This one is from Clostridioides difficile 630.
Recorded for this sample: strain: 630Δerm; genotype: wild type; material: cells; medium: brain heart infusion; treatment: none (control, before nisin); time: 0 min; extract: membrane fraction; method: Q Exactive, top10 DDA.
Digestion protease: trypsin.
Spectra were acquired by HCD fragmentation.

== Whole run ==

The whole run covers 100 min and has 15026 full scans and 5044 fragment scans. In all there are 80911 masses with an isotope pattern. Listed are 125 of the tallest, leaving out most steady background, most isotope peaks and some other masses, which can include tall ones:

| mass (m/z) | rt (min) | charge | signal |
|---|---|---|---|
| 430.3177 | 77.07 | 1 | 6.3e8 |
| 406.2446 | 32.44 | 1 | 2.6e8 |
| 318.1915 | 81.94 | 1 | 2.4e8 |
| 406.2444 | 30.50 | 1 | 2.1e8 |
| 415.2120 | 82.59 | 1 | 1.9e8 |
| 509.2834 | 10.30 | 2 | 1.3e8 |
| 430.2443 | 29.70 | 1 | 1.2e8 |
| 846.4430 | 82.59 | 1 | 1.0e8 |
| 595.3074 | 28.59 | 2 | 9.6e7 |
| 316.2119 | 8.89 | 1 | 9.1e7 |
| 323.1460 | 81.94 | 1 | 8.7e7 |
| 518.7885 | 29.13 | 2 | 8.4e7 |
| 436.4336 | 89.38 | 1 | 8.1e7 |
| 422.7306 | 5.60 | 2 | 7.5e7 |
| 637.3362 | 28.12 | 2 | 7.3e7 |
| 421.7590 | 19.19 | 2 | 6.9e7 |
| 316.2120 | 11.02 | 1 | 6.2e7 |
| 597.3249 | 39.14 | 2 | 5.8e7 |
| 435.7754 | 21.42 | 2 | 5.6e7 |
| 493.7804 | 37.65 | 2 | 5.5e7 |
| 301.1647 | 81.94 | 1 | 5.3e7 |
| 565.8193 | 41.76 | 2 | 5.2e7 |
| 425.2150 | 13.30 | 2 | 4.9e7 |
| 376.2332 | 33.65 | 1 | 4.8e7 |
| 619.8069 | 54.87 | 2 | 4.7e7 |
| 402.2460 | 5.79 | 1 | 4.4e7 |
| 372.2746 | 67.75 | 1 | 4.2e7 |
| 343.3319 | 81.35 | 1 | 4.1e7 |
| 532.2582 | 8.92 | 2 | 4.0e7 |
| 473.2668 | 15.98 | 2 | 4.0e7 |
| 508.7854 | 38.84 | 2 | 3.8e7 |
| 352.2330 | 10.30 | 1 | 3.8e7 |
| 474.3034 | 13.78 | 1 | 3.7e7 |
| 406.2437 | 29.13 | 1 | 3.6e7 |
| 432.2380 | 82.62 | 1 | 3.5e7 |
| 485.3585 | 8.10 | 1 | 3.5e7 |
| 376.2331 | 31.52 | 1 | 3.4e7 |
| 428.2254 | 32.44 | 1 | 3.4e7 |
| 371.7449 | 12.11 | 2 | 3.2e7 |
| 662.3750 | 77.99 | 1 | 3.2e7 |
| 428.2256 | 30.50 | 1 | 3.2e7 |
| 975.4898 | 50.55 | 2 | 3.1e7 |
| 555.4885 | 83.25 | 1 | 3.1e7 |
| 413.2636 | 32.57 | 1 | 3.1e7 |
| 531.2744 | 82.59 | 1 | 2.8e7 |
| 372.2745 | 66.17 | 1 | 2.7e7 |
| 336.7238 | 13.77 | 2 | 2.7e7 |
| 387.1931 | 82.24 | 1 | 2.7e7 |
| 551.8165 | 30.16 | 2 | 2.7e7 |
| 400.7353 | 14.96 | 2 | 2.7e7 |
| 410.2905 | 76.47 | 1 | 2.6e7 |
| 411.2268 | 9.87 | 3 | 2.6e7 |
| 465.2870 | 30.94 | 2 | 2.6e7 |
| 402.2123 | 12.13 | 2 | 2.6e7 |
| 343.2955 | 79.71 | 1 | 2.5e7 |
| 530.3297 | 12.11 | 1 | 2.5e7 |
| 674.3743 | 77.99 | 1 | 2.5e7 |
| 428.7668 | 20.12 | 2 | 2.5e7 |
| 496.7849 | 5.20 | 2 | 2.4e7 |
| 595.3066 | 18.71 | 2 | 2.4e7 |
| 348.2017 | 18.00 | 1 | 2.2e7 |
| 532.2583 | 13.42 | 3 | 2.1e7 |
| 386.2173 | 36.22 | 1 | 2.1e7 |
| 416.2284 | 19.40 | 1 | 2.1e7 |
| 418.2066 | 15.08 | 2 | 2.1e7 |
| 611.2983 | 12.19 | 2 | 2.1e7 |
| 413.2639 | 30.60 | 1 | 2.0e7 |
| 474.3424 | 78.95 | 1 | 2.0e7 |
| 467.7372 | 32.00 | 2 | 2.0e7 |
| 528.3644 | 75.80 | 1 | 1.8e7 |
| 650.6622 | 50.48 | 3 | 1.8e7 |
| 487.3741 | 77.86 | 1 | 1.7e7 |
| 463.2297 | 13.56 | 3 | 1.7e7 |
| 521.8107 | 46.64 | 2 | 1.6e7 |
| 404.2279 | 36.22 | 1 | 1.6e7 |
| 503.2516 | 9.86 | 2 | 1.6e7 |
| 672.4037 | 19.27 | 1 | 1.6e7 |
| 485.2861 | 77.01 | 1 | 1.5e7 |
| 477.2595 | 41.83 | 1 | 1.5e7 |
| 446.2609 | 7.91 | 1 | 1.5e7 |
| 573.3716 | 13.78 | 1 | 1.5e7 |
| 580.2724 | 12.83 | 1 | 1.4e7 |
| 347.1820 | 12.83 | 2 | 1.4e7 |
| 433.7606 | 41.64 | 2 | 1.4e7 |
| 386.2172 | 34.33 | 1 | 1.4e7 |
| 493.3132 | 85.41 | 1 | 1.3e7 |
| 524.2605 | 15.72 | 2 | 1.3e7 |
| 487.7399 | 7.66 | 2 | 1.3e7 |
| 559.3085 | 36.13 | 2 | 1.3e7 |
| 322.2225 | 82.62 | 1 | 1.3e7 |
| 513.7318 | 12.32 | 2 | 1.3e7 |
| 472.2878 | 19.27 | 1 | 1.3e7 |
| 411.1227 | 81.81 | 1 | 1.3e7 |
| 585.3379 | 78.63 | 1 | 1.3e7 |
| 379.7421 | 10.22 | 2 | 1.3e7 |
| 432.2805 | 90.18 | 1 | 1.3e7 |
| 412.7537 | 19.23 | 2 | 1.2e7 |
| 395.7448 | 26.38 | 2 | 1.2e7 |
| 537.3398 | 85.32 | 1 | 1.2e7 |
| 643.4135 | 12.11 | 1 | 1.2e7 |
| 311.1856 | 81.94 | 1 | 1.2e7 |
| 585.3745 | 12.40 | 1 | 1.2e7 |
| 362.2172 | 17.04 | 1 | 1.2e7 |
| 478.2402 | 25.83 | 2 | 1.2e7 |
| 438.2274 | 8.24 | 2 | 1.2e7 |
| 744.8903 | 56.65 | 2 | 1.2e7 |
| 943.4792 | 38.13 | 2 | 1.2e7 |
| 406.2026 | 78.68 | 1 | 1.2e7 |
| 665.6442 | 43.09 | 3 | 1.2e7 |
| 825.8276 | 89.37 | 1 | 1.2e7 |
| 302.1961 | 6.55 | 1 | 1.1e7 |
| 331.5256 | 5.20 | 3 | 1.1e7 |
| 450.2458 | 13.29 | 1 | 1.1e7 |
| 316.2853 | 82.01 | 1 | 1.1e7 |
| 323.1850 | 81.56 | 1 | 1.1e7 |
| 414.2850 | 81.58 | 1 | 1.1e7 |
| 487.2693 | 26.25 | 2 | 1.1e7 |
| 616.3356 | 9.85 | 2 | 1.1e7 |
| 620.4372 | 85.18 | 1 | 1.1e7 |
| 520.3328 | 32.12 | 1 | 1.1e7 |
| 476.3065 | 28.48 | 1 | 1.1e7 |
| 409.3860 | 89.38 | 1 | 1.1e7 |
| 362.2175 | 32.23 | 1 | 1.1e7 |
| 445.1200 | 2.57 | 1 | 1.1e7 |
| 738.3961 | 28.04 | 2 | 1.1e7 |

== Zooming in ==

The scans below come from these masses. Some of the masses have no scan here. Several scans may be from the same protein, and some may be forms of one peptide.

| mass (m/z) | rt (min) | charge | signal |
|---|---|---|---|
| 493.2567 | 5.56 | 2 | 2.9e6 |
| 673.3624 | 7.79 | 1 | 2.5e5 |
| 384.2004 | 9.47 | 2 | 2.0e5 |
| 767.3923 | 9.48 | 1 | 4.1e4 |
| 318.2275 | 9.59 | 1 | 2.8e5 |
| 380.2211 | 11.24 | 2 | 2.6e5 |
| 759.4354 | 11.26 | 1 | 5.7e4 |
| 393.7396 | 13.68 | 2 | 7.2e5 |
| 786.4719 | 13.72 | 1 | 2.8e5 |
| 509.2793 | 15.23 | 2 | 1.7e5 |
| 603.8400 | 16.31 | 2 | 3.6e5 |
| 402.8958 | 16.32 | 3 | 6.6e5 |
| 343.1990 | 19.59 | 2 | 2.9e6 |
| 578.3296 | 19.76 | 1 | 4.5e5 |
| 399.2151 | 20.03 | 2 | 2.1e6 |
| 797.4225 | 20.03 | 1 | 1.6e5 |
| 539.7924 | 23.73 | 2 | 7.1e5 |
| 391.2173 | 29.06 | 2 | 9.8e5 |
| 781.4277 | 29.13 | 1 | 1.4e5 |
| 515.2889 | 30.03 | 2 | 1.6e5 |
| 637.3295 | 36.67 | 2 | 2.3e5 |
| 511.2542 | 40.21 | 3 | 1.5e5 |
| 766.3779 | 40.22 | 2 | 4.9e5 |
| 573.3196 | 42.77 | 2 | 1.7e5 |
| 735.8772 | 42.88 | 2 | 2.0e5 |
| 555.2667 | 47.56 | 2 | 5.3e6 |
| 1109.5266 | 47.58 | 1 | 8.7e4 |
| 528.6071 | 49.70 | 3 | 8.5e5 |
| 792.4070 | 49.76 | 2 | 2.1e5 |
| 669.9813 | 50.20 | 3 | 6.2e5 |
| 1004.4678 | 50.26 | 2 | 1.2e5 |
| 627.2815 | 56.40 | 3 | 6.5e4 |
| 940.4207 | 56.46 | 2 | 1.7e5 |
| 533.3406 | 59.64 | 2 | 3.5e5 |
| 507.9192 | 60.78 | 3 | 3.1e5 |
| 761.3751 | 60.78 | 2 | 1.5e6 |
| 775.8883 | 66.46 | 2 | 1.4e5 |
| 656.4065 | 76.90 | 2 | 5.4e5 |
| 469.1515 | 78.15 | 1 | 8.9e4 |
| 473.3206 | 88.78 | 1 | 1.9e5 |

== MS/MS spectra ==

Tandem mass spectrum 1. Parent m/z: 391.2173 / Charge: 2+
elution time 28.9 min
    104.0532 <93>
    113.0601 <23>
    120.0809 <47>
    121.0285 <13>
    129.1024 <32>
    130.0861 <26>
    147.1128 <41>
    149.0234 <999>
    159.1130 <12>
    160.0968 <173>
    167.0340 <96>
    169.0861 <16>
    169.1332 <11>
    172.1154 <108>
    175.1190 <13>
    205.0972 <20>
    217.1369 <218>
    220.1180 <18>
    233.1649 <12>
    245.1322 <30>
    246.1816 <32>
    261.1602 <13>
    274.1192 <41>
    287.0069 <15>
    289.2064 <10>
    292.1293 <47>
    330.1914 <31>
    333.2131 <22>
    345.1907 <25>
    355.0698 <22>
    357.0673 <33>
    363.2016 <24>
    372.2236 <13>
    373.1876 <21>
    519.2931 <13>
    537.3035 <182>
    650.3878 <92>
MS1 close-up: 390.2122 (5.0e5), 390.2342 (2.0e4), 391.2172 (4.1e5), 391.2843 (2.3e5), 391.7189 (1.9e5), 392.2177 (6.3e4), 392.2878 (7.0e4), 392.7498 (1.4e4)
Peak identities: 147.11 [y1]; 246.18 [y2]; 333.21 [y3]; 537.30 [y5]; 650.39 [y6]; 245.13 [b2]; 129.10 [y1-H2O]; 130.09 [y1-NH3]; 372.22 [y4-H2O]; 519.29 [y5-H2O]; 217.14 [a2]; 274.12 [FGS-H2O internal]; 292.13 [FGS internal]; 104.05 [M immonium]; 120.08 [F immonium]
Call: MLFGSVK [very high, 98%]
Protein: Amino acid permease (CD630_26120, Q182U7)

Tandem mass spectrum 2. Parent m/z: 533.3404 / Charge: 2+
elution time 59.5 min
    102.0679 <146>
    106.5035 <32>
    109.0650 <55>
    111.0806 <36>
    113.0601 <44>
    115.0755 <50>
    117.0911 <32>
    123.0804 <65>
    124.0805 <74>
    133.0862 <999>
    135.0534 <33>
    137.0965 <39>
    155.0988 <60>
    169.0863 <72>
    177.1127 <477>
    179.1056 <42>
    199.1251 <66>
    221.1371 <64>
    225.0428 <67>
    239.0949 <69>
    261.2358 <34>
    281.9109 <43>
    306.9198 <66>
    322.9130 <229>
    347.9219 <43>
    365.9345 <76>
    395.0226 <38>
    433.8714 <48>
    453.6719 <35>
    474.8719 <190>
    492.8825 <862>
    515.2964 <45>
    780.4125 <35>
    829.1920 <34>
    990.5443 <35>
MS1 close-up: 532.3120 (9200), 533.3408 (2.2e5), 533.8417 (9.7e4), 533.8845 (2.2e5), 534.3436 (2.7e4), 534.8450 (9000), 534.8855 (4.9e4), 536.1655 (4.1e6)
Peak identities: none
Call: no reliable match

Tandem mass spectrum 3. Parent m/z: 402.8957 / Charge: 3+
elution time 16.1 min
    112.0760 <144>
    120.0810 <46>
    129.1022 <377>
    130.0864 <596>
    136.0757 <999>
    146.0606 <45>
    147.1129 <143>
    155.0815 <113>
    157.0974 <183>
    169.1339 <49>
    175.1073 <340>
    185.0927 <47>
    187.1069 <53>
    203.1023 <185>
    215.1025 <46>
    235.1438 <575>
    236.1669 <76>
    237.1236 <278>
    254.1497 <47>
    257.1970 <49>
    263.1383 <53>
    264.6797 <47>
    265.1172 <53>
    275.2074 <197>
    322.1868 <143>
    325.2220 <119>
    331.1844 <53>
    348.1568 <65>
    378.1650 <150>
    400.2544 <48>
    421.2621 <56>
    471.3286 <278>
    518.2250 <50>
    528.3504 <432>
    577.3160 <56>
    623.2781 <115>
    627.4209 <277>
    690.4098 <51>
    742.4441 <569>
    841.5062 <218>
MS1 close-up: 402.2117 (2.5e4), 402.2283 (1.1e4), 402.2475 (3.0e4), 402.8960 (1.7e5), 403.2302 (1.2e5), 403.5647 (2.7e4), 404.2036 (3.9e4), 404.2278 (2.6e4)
Peak identities: 147.11 [y1]; 275.21 [y2]; 471.33 [y4]; 236.17 [y4++]; 528.35 [y5]; 264.68 [y5++]; 627.42 [y6]; 742.44 [y7]; 841.51 [y8]; 421.26 [y8++]; 203.10 [b2]; 129.10 [y1-H2O]; 130.09 [y1-NH3]; 257.20 [y2-H2O]; 185.09 [b2-H2O]; 348.16 [b3-H2O]; 175.11 [a2]; 155.08 [GP internal]; 157.10 [VG internal]; 187.11 [VD-CO internal]; 215.10 [VD internal]; 235.14 [YV-CO internal]; 237.12 [TY-CO internal]; 254.15 [VGP internal]; 263.14 [YV internal]; 265.12 [TY internal]; 325.22 [PVK internal]; 378.17 [YVD internal]; 136.08 [Y immonium]
Call: TTYVDVGPVKK [very high, 99%]
Protein: ABC-type transport system, permease (CD630_15270, Q18C46)

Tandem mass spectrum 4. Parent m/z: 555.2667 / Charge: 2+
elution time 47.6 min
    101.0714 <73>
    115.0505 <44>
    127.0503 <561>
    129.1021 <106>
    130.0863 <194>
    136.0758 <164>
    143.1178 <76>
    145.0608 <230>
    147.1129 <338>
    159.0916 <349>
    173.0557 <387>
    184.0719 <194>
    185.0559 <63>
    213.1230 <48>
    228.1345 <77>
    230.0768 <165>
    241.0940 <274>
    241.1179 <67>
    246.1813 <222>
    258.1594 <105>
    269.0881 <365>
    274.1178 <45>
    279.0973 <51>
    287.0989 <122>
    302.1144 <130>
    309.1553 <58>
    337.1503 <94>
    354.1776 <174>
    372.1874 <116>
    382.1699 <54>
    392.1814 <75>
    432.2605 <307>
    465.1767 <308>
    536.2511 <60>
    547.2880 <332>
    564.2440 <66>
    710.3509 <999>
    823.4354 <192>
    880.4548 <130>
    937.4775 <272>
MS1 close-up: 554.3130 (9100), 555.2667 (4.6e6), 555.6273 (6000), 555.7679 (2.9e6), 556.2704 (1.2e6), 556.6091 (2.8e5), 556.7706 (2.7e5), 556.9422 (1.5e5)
Peak identities: 147.11 [y1]; 246.18 [y2]; 432.26 [y3]; 547.29 [y4]; 710.35 [y5]; 823.44 [y6]; 880.45 [y7]; 937.48 [y8]; 173.06 [b2]; 230.08 [b3]; 287.10 [b4]; 129.10 [y1-H2O]; 130.09 [y1-NH3]; 269.09 [b4-H2O]; 382.17 [b5-H2O]; 145.06 [a2]; 115.05 [GG internal]; 228.13 [GGL internal]; 274.12 [DW-CO internal]; 279.10 [YD internal]; 302.11 [DW internal]; 392.18 [LYD internal]; 465.18 [YDW internal]; 564.24 [YDWV internal]; 136.08 [Y immonium]; 159.09 [W immonium]
Call: GDGGLYDWVK [very high, 99%]
Protein: Amino acid permease (CD630_26120, Q182U7)

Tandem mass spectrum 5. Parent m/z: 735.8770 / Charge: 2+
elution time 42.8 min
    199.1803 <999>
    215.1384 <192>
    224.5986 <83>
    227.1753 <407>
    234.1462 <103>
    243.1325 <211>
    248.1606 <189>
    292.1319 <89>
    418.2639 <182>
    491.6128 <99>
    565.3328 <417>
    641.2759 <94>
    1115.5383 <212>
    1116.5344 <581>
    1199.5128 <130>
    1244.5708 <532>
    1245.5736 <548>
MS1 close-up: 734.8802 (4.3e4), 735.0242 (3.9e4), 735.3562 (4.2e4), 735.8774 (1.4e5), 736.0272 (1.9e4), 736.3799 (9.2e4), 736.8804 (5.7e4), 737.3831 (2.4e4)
Peak identities: 248.16 [y2]; 418.26 [y4]; 565.33 [y5]; 1115.54 [y10]; 1244.57 [y11]; 227.18 [b2]; 199.18 [a2]; 215.14 [IT internal]; 243.13 [LE internal]; 1245.57 [y11 M+1]
Call: ILEDGSYQFGITK [high, 90%]
Protein: UbiD family decarboxylase (CD630_14350, Q18BV3)

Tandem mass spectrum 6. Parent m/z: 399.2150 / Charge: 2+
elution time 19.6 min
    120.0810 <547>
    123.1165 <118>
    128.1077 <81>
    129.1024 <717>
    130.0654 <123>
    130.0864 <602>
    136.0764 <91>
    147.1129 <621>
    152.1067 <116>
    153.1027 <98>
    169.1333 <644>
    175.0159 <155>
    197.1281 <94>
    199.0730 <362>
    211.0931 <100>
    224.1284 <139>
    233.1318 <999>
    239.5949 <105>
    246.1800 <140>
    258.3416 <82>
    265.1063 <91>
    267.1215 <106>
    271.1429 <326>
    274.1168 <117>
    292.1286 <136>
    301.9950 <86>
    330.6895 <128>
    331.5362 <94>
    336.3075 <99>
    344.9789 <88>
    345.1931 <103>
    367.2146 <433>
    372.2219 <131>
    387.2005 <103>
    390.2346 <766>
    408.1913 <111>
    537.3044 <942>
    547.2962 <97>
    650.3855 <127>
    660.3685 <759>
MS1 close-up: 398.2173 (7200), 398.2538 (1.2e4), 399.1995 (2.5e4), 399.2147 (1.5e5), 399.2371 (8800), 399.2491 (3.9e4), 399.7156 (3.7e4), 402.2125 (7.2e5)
Compared with scan 1, the neutral mass is about 16.00 Da heavier. Recurring here: that scan's y1, y2, y5 and y6.
Peak identities: 147.11 [y1]; 246.18 [y2]; 390.23 [y4]; 537.30 [y5]; 650.39 [y6]; 408.19 [b3]; 129.10 [y1-H2O]; 130.09 [y1-NH3]; 372.22 [y4-H2O]; 197.13 [b2-CH4SO]; 233.13 [a2]; 367.21 [precursor-CH4SO++]; 274.12 [FGS-H2O internal]; 292.13 [FGS internal]; 120.08 [F immonium]
Call: M[+15.9949]LFGSVK [very high, 99%]
Protein: Amino acid permease (CD630_26120, Q182U7)

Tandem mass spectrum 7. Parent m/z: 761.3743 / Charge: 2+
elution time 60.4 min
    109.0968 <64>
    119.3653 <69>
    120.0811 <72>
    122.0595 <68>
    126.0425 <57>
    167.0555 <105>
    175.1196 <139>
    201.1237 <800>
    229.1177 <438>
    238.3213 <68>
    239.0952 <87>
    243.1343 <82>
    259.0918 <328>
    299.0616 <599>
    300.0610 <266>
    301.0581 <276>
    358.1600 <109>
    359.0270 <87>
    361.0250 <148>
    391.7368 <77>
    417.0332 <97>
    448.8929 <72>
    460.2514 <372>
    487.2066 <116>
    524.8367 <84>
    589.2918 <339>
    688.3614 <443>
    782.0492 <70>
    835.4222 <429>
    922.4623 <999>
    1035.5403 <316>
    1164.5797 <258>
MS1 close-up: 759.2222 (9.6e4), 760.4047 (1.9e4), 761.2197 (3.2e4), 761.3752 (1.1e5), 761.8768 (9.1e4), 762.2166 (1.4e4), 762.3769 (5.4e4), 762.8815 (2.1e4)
Peak identities: 175.12 [y1]; 460.25 [y4]; 589.29 [y5]; 688.36 [y6]; 835.42 [y7]; 922.46 [y8]; 1035.54 [y9]; 1164.58 [y10]; 229.12 [b2]; 358.16 [b3]; 487.21 [b4]; 201.12 [a2]; 243.13 [LE internal]; 259.09 [EE internal]; 120.08 [F immonium]
Call: DLEELSFVEGVER [very high, 99%]
Protein: ABC-type transport system, permease (CD630_15270, Q18C46)

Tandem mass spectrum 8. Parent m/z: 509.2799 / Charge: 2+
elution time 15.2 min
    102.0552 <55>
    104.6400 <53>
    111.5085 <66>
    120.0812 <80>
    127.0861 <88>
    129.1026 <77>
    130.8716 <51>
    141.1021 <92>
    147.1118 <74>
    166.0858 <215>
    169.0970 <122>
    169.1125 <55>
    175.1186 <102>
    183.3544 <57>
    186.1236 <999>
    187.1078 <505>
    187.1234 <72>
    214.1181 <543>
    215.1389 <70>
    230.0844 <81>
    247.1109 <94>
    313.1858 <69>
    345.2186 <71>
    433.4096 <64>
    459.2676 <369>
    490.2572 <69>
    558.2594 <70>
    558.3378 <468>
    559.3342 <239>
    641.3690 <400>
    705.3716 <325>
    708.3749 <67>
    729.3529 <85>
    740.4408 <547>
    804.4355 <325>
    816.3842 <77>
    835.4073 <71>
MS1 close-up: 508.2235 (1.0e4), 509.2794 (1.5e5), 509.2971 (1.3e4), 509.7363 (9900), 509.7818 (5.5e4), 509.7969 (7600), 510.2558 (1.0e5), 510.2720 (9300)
Peak identities: 175.12 [y1]; 345.22 [y3]; 459.27 [y5]; 558.34 [y6]; 705.37 [y7]; 804.44 [y8]; 214.12 [b2]; 313.19 [b3]; 641.37 [y7-CH4SO]; 740.44 [y8-CH4SO]; 186.12 [a2]; 247.11 [VM[+15.9949] internal]
Call: NVVM[+15.9949]VGGVAR [very high, 99%]
Protein: 2-hydroxyisocaproyl-CoA dehydratase activator (hadI, Q5U925)

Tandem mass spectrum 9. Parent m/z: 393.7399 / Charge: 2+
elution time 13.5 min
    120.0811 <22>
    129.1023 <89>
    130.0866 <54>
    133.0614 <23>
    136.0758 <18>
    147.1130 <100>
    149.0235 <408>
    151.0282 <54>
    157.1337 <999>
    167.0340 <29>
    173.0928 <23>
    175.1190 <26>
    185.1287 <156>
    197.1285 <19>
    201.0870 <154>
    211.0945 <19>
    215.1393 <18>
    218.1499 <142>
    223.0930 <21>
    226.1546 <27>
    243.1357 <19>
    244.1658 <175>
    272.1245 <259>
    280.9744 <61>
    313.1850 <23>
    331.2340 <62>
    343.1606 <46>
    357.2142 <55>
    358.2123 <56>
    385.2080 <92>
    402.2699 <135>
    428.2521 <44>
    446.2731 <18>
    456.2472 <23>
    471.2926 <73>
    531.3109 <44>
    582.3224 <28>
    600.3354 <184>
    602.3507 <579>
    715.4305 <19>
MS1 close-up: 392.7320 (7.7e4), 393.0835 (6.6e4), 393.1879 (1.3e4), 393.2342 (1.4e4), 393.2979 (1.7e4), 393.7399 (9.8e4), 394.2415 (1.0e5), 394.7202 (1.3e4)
Peak identities: 147.11 [y1]; 218.15 [y2]; 331.23 [y3]; 402.27 [y4]; 531.31 [y5]; 602.35 [y6]; 715.43 [y7]; 185.13 [b2]; 385.21 [b4]; 456.25 [b5]; 129.10 [y1-H2O]; 130.09 [y1-NH3]; 157.13 [a2]; 357.21 [a4]; 428.25 [a5]; 173.09 [AE-CO internal]; 201.09 [AE internal]; 272.12 [AEA internal]
Call: AIAEALAK [very high, 99%]
Protein: Na+/H+ antiporter NhaC-like (CD630_16550, Q186K9)

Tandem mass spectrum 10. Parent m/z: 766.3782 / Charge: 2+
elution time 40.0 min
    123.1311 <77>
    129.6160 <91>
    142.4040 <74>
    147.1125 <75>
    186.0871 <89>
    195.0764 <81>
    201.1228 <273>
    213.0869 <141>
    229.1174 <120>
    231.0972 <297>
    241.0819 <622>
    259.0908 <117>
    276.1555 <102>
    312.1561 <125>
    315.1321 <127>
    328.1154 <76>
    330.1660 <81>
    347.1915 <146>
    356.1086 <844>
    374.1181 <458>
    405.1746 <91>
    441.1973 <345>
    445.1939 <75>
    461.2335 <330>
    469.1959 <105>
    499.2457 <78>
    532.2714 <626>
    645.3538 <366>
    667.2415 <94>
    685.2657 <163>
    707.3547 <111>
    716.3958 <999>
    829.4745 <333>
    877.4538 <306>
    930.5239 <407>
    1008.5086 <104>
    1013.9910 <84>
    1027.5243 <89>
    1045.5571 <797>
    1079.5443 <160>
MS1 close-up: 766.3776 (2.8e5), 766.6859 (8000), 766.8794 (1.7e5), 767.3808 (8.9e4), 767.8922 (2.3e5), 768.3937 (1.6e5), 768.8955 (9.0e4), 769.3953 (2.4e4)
Peak identities: 147.11 [y1]; 276.16 [y2]; 347.19 [y3]; 461.23 [y4]; 532.27 [y5]; 645.35 [y6]; 716.40 [y7]; 829.47 [y8]; 930.52 [y9]; 1045.56 [y10]; 259.09 [b2]; 374.12 [b3]; 330.17 [y3-NH3]; 241.08 [b2-H2O]; 356.11 [b3-H2O]; 469.20 [b4-H2O]; 685.27 [b6-H2O]; 231.10 [a2]; 186.09 [AN internal]; 201.12 [DI-CO internal]; 229.12 [DI internal]; 445.19 [DIDT internal]
Call: EEDIDTIALANAEK [very high, 99%]
Protein: Na+/H+ antiporter NhaC-like (CD630_16550, Q186K9)

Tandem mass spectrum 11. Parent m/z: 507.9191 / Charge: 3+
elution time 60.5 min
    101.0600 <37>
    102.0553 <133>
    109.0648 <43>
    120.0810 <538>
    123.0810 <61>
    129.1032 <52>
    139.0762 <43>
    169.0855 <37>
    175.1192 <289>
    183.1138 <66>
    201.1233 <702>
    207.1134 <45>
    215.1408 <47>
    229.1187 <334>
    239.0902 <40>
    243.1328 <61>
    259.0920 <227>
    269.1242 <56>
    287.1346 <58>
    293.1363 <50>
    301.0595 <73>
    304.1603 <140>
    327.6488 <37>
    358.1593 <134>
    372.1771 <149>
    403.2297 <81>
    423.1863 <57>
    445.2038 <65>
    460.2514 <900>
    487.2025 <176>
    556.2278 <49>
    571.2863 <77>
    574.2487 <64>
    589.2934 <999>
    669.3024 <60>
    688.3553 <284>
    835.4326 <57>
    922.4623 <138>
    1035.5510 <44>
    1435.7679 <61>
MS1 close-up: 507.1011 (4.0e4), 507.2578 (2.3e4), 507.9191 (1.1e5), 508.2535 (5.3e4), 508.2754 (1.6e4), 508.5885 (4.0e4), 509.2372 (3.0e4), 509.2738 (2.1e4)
Same neutral mass as scan 7, in a different charge state and at about the same time. Shared peaks include scan 7's b4, y1, y4, y5, y6, y7, y8 and y9.
Peak identities: 175.12 [y1]; 304.16 [y2]; 403.23 [y3]; 460.25 [y4]; 589.29 [y5]; 688.36 [y6]; 835.43 [y7]; 922.46 [y8]; 1035.55 [y9]; 229.12 [b2]; 358.16 [b3]; 487.20 [b4]; 287.13 [y2-NH3]; 571.29 [y5-H2O]; 669.30 [b6-H2O]; 201.12 [a2]; 215.14 [LE-CO internal]; 243.13 [LE internal]; 259.09 [EE internal]; 372.18 [LEE internal]; 102.06 [E immonium]; 120.08 [F immonium]
Call: DLEELSFVEGVER [very high, 99%]
Protein: ABC-type transport system, permease (CD630_15270, Q18C46)

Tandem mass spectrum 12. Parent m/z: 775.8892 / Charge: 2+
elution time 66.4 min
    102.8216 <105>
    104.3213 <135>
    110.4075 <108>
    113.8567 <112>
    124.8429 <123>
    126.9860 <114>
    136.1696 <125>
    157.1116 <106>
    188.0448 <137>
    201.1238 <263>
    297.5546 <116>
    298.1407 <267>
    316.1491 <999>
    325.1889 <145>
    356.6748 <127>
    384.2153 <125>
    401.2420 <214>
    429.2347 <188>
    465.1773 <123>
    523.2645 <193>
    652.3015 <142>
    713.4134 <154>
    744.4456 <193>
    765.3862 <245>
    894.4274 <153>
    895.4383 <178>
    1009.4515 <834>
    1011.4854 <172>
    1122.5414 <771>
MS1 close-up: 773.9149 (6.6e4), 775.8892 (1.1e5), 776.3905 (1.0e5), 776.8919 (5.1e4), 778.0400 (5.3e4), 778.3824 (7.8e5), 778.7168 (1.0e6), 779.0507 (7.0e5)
Peak identities: 523.26 [y4]; 652.30 [y5]; 765.39 [y6]; 894.43 [y7]; 1009.45 [y8]; 1122.54 [y9]; 201.12 [b2]; 316.15 [b3]; 429.23 [b4]; 298.14 [b3-H2O]
Call: LSDILDELEFSNR [very high, 99%]
Protein: Phage-related cell wall hydrolase (CD630_21870, Q185X5)

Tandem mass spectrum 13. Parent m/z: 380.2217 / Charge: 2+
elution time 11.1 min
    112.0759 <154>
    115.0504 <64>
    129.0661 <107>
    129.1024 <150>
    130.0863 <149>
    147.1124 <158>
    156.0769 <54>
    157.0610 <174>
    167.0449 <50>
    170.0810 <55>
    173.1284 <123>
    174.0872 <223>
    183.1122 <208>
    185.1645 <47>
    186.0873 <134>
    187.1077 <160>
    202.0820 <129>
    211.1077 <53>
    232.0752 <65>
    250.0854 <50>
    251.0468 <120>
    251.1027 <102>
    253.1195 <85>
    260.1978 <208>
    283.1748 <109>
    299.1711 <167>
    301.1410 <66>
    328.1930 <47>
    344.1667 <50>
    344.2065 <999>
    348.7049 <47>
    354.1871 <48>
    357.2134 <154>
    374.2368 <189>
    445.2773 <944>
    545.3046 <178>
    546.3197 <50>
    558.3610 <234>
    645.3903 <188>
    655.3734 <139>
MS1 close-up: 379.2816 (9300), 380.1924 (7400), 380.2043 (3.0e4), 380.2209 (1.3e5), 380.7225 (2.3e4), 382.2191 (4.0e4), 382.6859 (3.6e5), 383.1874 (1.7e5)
Peak identities: 147.11 [y1]; 260.20 [y2]; 374.24 [y3]; 445.28 [y4]; 558.36 [y5]; 645.39 [y6]; 202.08 [b2]; 129.10 [y1-H2O]; 130.09 [y1-NH3]; 357.21 [y3-NH3]; 174.09 [a2]; 186.09 [AN internal]; 299.17 [LAN internal]
Call: NSLANLK [very high, 99%]
Protein: ABC-type transport system, permease (CD630_15270, Q18C46)

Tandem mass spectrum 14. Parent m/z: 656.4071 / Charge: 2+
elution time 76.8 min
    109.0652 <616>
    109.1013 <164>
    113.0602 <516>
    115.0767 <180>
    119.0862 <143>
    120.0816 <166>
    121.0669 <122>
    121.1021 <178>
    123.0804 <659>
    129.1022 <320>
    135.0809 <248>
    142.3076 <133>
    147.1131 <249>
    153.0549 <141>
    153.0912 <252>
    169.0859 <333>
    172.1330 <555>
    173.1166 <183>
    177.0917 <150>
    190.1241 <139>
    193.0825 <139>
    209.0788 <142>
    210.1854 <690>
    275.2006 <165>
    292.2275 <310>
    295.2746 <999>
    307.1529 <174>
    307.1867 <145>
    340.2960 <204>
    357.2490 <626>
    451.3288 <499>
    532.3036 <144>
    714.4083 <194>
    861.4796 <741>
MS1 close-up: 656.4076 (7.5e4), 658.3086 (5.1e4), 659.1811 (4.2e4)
Peak identities: none
Call: unassigned

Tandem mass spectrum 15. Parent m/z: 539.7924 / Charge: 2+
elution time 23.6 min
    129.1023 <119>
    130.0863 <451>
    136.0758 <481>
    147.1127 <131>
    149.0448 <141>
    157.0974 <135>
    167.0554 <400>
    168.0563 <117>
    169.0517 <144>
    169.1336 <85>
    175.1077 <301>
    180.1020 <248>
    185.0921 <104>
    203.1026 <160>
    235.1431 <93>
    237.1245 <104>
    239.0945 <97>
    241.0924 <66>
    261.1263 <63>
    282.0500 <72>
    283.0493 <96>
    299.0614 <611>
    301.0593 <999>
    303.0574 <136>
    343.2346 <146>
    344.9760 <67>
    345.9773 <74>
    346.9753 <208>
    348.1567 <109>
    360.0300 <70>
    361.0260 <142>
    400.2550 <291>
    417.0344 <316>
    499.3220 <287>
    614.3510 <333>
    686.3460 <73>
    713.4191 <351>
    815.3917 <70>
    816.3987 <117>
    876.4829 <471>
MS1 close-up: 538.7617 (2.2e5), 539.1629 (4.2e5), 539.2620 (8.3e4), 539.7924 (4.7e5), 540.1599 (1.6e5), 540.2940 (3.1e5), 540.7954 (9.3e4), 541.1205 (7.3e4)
Compared with scan 3, this peptide measures about 128.10 Da lighter. The peaks in common include that scan's b2 and y1. Moved by the same mass: scan 3's y4 to 343.23 (y3 here), y5 to 400.26 (y4 here), y6 to 499.32 (y5 here), y7 to 614.35 (y6 here), y8 to 713.42 (y7 here).
Peak identities: 147.11 [y1]; 343.23 [y3]; 400.26 [y4]; 499.32 [y5]; 614.35 [y6]; 713.42 [y7]; 876.48 [y8]; 203.10 [b2]; 129.10 [y1-H2O]; 130.09 [y1-NH3]; 185.09 [b2-H2O]; 348.16 [b3-H2O]; 815.39 [b8-H2O]; 175.11 [a2]; 157.10 [VG internal]; 136.08 [Y immonium]
Call: TTYVDVGPVK [very high, 99%]
Protein: ABC-type transport system, permease (CD630_15270, Q18C46)

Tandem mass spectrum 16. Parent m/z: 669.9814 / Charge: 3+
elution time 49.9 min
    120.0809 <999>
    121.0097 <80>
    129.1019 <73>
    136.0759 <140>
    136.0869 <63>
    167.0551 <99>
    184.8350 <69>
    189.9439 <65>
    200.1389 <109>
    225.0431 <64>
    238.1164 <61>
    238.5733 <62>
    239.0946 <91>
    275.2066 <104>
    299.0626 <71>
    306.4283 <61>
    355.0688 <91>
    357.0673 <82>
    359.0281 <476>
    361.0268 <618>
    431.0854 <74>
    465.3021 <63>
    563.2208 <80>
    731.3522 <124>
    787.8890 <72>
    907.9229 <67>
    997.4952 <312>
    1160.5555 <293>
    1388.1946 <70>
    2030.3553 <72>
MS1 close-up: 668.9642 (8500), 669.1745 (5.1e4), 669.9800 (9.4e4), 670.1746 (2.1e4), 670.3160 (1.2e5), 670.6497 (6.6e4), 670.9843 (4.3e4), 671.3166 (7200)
Peak identities: 275.21 [y2]; 997.50 [y9]; 1160.56 [y10]; 731.35 [y13++]; 787.89 [y14++]; 129.10 [y1-H2O]; 120.08 [F immonium]; 136.08 [Y immonium]
Call: DGFNLDSVYSSQASFDKK [high, 90%]
Protein: ABC-type transport system, permease (CD630_15270, Q18C46)

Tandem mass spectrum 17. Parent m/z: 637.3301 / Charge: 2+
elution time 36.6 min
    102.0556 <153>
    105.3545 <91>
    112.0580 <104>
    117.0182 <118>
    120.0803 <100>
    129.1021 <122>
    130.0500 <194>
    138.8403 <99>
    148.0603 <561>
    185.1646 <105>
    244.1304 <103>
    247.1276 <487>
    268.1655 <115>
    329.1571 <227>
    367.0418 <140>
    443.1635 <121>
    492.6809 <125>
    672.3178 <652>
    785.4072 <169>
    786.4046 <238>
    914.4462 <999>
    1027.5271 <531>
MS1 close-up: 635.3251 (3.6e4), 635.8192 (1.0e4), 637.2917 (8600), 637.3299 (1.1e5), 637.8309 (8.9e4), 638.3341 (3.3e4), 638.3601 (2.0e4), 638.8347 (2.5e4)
Peak identities: 148.06 [y1]; 247.13 [y2]; 672.32 [b6]; 785.41 [b7]; 914.45 [b8]; 1027.53 [b9]; 130.05 [y1-H2O]; 102.06 [E immonium]
Call: KVDEAEIELVE [very high, 99%]
Protein: Na+/H+ antiporter NhaC-like (CD630_16550, Q186K9)

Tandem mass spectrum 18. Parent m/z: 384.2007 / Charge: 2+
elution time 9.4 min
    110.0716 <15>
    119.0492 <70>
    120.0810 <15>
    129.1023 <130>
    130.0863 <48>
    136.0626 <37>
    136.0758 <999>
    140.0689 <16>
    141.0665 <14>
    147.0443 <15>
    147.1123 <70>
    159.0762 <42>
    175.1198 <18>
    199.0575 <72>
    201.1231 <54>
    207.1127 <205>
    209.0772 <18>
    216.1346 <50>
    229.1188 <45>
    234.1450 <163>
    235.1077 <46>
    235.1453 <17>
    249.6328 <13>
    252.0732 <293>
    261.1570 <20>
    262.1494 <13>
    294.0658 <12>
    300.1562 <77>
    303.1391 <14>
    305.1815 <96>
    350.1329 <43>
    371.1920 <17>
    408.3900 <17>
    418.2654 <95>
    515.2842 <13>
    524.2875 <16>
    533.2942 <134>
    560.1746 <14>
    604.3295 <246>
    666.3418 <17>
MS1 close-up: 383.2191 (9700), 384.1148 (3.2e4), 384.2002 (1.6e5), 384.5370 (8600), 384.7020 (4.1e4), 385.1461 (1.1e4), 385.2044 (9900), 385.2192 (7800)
Peak identities: 147.11 [y1]; 234.15 [y2]; 305.18 [y3]; 418.27 [y4]; 533.29 [y5]; 604.33 [y6]; 235.11 [b2]; 350.13 [b3]; 129.10 [y1-H2O]; 130.09 [y1-NH3]; 216.13 [y2-H2O]; 201.12 [y4-NH3++]; 515.28 [y5-H2O]; 207.11 [a2]; 141.07 [AS-H2O internal]; 159.08 [AS internal]; 229.12 [DL internal]; 300.16 [ADL internal]; 371.19 [ADLA internal]; 136.08 [Y immonium]
Call: YADLASK [very high, 99%]
Protein: Phage-related cell wall hydrolase (CD630_21870, Q185X5)

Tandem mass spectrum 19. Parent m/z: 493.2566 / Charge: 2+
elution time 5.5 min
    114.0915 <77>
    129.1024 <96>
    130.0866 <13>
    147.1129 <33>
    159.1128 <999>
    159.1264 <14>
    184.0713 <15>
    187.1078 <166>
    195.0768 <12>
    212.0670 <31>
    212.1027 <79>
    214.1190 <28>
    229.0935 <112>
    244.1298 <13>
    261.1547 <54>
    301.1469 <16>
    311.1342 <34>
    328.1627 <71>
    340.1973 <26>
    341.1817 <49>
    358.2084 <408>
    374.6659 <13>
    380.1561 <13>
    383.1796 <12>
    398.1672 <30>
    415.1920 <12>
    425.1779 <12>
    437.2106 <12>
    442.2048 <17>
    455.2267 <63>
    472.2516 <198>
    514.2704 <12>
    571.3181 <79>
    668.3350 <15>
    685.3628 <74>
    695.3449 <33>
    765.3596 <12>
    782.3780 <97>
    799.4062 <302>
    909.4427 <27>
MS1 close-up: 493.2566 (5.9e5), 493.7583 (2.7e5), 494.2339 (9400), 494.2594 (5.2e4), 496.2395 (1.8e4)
Peak identities: 147.11 [y1]; 261.15 [y2]; 358.21 [y3]; 472.25 [y4]; 571.32 [y5]; 685.36 [y6]; 799.41 [y7]; 187.11 [b2]; 301.15 [b3]; 415.19 [b4]; 129.10 [y1-H2O]; 130.09 [y1-NH3]; 244.13 [y2-NH3]; 340.20 [y3-H2O]; 341.18 [y3-NH3]; 455.23 [y4-NH3]; 668.34 [y6-NH3]; 782.38 [y7-NH3]; 398.17 [b4-NH3]; 159.11 [a2]; 212.10 [NP internal]; 214.12 [VN internal]; 229.09 [NN internal]; 328.16 [VNN internal]; 442.20 [NNVN internal]
Call: SVNNVNPNK [very high, 99%]
Protein: ABC-type transport system, permease (CD630_15270, Q18C46)

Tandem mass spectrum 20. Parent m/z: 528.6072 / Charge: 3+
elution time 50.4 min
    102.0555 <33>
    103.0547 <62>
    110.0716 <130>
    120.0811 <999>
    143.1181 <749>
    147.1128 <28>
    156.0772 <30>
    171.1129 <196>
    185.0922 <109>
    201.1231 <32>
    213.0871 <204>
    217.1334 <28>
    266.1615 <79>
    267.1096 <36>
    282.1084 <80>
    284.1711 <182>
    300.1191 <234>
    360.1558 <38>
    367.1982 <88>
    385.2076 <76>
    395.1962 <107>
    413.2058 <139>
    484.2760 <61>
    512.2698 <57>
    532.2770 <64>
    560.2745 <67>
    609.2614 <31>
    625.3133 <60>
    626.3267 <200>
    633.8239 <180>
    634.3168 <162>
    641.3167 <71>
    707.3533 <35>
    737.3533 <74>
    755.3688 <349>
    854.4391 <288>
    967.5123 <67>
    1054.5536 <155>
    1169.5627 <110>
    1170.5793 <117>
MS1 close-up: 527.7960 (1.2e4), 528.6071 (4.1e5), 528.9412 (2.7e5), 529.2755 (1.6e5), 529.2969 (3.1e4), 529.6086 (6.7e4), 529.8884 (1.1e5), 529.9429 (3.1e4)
Peak identities: 147.11 [y1]; 284.17 [y2]; 626.33 [y5]; 755.37 [y6]; 854.44 [y7]; 967.51 [y8]; 1054.55 [y9]; 633.82 [y11++]; 707.35 [y12++]; 171.11 [b2]; 266.16 [y2-H2O]; 737.35 [y6-H2O]; 625.31 [y11-NH3++]; 143.12 [a2]; 185.09 [PD-CO internal]; 201.12 [SL internal]; 213.09 [PD internal]; 267.11 [EH internal]; 282.11 [PDS-H2O internal]; 300.12 [PDS internal]; 360.16 [FPD internal]; 413.21 [PDSL internal]; 512.27 [PDSLV internal]; 641.32 [PDSLVE internal]; 102.06 [E immonium]; 110.07 [H immonium]; 120.08 [F immonium]
Call: GIFPDSLVEVNEHK [very high, 99%]
Protein: Amino acid permease (CD630_26120, Q182U7)

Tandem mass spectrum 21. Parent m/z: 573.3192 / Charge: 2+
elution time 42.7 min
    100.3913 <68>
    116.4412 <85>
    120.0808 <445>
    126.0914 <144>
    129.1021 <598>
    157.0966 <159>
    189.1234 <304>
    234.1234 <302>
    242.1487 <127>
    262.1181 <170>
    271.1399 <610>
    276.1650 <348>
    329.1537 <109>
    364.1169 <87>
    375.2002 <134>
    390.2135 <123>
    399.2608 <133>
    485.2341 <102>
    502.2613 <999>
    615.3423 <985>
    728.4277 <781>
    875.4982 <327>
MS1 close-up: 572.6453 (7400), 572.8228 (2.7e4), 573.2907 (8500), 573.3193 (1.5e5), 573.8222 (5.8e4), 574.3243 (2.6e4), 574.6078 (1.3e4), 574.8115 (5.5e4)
Peak identities: 276.17 [y2]; 502.26 [y4]; 615.34 [y5]; 728.43 [y6]; 875.50 [y7]; 157.10 [b2]; 271.14 [b3]; 485.23 [y4-NH3]; 129.10 [a2]; 234.12 [NF-CO internal]; 262.12 [NF internal]; 375.20 [NFI internal]; 120.08 [F immonium]
Call: GVNFIIPETR [very high, 99%]
Protein: 2-hydroxyisocaproyl-CoA dehydratase activator (hadI, Q5U925)

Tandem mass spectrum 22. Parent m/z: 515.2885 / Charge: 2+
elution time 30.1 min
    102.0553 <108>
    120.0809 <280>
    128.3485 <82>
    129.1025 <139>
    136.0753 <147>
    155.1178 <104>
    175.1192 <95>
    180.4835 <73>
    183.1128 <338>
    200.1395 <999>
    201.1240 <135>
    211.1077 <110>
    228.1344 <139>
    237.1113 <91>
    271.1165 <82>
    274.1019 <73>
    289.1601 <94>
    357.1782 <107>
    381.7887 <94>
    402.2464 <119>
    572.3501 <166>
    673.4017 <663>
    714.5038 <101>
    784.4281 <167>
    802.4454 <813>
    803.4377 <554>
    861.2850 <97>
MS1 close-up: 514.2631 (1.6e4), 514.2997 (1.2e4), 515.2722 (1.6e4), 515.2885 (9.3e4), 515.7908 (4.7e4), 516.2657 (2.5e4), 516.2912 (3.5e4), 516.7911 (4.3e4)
Peak identities: 175.12 [y1]; 289.16 [y2]; 402.25 [y3]; 572.35 [y5]; 673.40 [y6]; 802.45 [y7]; 228.13 [b2]; 357.18 [b3]; 784.43 [y7-H2O]; 211.11 [b2-NH3]; 200.14 [a2]; 102.06 [E immonium]
Call: NLETGILNR [very high, 99%]
Protein: Signaling protein (CD630_27530, Q183I9)

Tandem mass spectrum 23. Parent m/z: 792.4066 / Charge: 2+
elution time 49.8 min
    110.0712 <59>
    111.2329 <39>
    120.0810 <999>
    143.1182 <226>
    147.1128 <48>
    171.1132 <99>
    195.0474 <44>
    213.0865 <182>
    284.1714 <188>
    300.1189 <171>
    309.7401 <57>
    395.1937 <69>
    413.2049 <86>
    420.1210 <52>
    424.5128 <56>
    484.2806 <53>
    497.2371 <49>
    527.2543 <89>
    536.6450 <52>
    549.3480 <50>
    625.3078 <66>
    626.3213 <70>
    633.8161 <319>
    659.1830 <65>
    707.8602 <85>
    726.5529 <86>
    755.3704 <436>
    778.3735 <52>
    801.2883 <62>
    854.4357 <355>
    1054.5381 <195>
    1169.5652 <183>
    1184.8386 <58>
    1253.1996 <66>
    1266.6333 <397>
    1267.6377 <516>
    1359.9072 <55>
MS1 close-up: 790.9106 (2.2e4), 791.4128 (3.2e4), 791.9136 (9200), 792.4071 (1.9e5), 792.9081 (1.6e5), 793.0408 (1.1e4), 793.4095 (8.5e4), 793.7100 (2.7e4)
The same neutral mass as scan 20, in a different charge state. Shared peaks include scan 20's b2, y1, y2, y5, y6, y7, y9 and y11++.
Peak identities: 147.11 [y1]; 284.17 [y2]; 527.25 [y4]; 626.32 [y5]; 755.37 [y6]; 854.44 [y7]; 1054.54 [y9]; 1169.57 [y10]; 1266.63 [y11]; 633.82 [y11++]; 171.11 [b2]; 625.31 [y11-NH3++]; 143.12 [a2]; 213.09 [PD internal]; 300.12 [PDS internal]; 413.20 [PDSL internal]; 110.07 [H immonium]; 120.08 [F immonium]; 1267.64 [y11 M+1]
Call: GIFPDSLVEVNEHK [very high, 99%]
Protein: Amino acid permease (CD630_26120, Q182U7)

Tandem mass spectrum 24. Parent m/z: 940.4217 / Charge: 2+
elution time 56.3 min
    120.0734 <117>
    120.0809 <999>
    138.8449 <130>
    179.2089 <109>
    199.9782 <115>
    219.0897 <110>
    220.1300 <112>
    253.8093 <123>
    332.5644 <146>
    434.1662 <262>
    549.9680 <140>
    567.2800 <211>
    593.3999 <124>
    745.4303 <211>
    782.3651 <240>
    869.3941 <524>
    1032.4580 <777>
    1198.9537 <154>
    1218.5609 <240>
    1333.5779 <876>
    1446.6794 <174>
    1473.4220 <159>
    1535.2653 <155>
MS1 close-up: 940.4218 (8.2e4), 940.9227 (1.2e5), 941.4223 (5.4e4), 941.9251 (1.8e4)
Peak identities: 567.28 [y5]; 782.37 [y7]; 869.39 [y8]; 1032.46 [y9]; 1218.56 [y11]; 1333.58 [y12]; 1446.68 [y13]; 434.17 [b4]; 120.08 [F immonium]
Call: DGFNLDSVYSSQASFDK [high, 90%]
Protein: ABC-type transport system, permease (CD630_15270, Q18C46)

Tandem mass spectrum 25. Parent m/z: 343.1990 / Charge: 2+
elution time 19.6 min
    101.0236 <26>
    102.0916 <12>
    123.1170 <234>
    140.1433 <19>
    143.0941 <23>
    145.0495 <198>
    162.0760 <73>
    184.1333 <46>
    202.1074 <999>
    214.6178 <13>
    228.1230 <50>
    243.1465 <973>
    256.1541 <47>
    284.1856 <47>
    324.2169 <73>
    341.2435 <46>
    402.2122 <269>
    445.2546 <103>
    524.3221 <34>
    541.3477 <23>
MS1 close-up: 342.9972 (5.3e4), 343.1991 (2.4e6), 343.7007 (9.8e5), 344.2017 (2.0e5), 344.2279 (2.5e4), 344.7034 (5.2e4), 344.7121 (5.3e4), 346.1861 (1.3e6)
Peak identities: none
Call: no peptide assigned

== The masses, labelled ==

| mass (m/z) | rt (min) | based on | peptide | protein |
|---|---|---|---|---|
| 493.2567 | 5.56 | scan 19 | SVNNVNPNK | ABC-type transport system, permease (Q18C46) |
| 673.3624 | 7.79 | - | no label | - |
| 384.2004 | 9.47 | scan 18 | YADLASK | Phage-related cell wall hydrolase (Q185X5) |
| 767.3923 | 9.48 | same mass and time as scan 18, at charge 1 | YADLASK | Phage-related cell wall hydrolase (Q185X5) |
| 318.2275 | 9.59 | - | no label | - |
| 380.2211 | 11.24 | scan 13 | NSLANLK | ABC-type transport system, permease (Q18C46) |
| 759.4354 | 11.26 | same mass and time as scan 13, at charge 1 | NSLANLK | ABC-type transport system, permease (Q18C46) |
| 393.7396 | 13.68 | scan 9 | AIAEALAK | Na+/H+ antiporter NhaC-like (Q186K9) |
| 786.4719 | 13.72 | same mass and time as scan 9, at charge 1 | AIAEALAK | Na+/H+ antiporter NhaC-like (Q186K9) |
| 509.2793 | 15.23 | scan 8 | NVVM[+15.9949]VGGVAR | hadI |
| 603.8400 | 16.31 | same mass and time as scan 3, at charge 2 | TTYVDVGPVKK | ABC-type transport system, permease (Q18C46) |
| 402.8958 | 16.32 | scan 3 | TTYVDVGPVKK | ABC-type transport system, permease (Q18C46) |
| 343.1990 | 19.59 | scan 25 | no label | - |
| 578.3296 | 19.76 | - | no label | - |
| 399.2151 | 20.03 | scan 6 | M[+15.9949]LFGSVK | Amino acid permease (Q182U7) |
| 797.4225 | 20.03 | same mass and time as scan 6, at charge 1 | M[+15.9949]LFGSVK | Amino acid permease (Q182U7) |
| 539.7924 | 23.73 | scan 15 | TTYVDVGPVK | ABC-type transport system, permease (Q18C46) |
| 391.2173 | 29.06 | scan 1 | MLFGSVK | Amino acid permease (Q182U7) |
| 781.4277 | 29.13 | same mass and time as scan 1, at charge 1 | MLFGSVK | Amino acid permease (Q182U7) |
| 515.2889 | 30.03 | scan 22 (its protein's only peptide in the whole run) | NLETGILNR | Signaling protein (Q183I9) (rests on one peptide) |
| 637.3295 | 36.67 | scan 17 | KVDEAEIELVE | Na+/H+ antiporter NhaC-like (Q186K9) |
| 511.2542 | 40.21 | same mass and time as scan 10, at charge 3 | EEDIDTIALANAEK | Na+/H+ antiporter NhaC-like (Q186K9) |
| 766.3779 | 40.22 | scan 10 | EEDIDTIALANAEK | Na+/H+ antiporter NhaC-like (Q186K9) |
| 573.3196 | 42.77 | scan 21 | GVNFIIPETR | hadI |
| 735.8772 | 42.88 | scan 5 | ILEDGSYQFGITK | UbiD family decarboxylase (Q18BV3) |
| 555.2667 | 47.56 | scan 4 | GDGGLYDWVK | Amino acid permease (Q182U7) |
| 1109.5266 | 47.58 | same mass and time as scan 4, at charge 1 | GDGGLYDWVK | Amino acid permease (Q182U7) |
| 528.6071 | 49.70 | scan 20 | GIFPDSLVEVNEHK | Amino acid permease (Q182U7) |
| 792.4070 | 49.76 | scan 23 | GIFPDSLVEVNEHK | Amino acid permease (Q182U7) |
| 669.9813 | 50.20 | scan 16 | DGFNLDSVYSSQASFDKK | ABC-type transport system, permease (Q18C46) |
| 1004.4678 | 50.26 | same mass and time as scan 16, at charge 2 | DGFNLDSVYSSQASFDKK | ABC-type transport system, permease (Q18C46) |
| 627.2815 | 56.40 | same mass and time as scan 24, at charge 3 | DGFNLDSVYSSQASFDK | ABC-type transport system, permease (Q18C46) |
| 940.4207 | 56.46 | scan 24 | DGFNLDSVYSSQASFDK | ABC-type transport system, permease (Q18C46) |
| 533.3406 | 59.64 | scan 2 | no label | - |
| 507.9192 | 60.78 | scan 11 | DLEELSFVEGVER | ABC-type transport system, permease (Q18C46) |
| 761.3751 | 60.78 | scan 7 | DLEELSFVEGVER | ABC-type transport system, permease (Q18C46) |
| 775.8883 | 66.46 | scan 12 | LSDILDELEFSNR | Phage-related cell wall hydrolase (Q185X5) |
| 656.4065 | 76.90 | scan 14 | no label | - |
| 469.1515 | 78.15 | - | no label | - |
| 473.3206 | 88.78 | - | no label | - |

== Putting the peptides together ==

- Scans 1, 4, 6, 20 and 23: 3 peptides of Amino acid permease (CD630_26120, Q182U7). These scans cover residues 68-77, 311-317 and 319-332 of its 467 residues.
- Scans 3, 7, 11, 13, 15, 16, 19 and 24: 7 peptides of ABC-type transport system, permease (CD630_15270, Q18C46). These scans cover residues 6-12, 49-57, 85-97 and 103-131 of its 410 residues.
- Scans 8 and 21: 2 peptides of 2-hydroxyisocaproyl-CoA dehydratase activator (hadI, Q5U925). These scans cover residues 86-95 and 209-218 of its 266 residues.
- Scans 9, 10 and 17: 3 peptides of Na+/H+ antiporter NhaC-like (CD630_16550, Q186K9). These scans cover residues 26-39, 132-139 and 566-576 of its 576 residues.
- Scans 12 and 18: 2 peptides of Phage-related cell wall hydrolase (CD630_21870, Q185X5). These scans cover residues 42-48 and 98-110 of its 297 residues.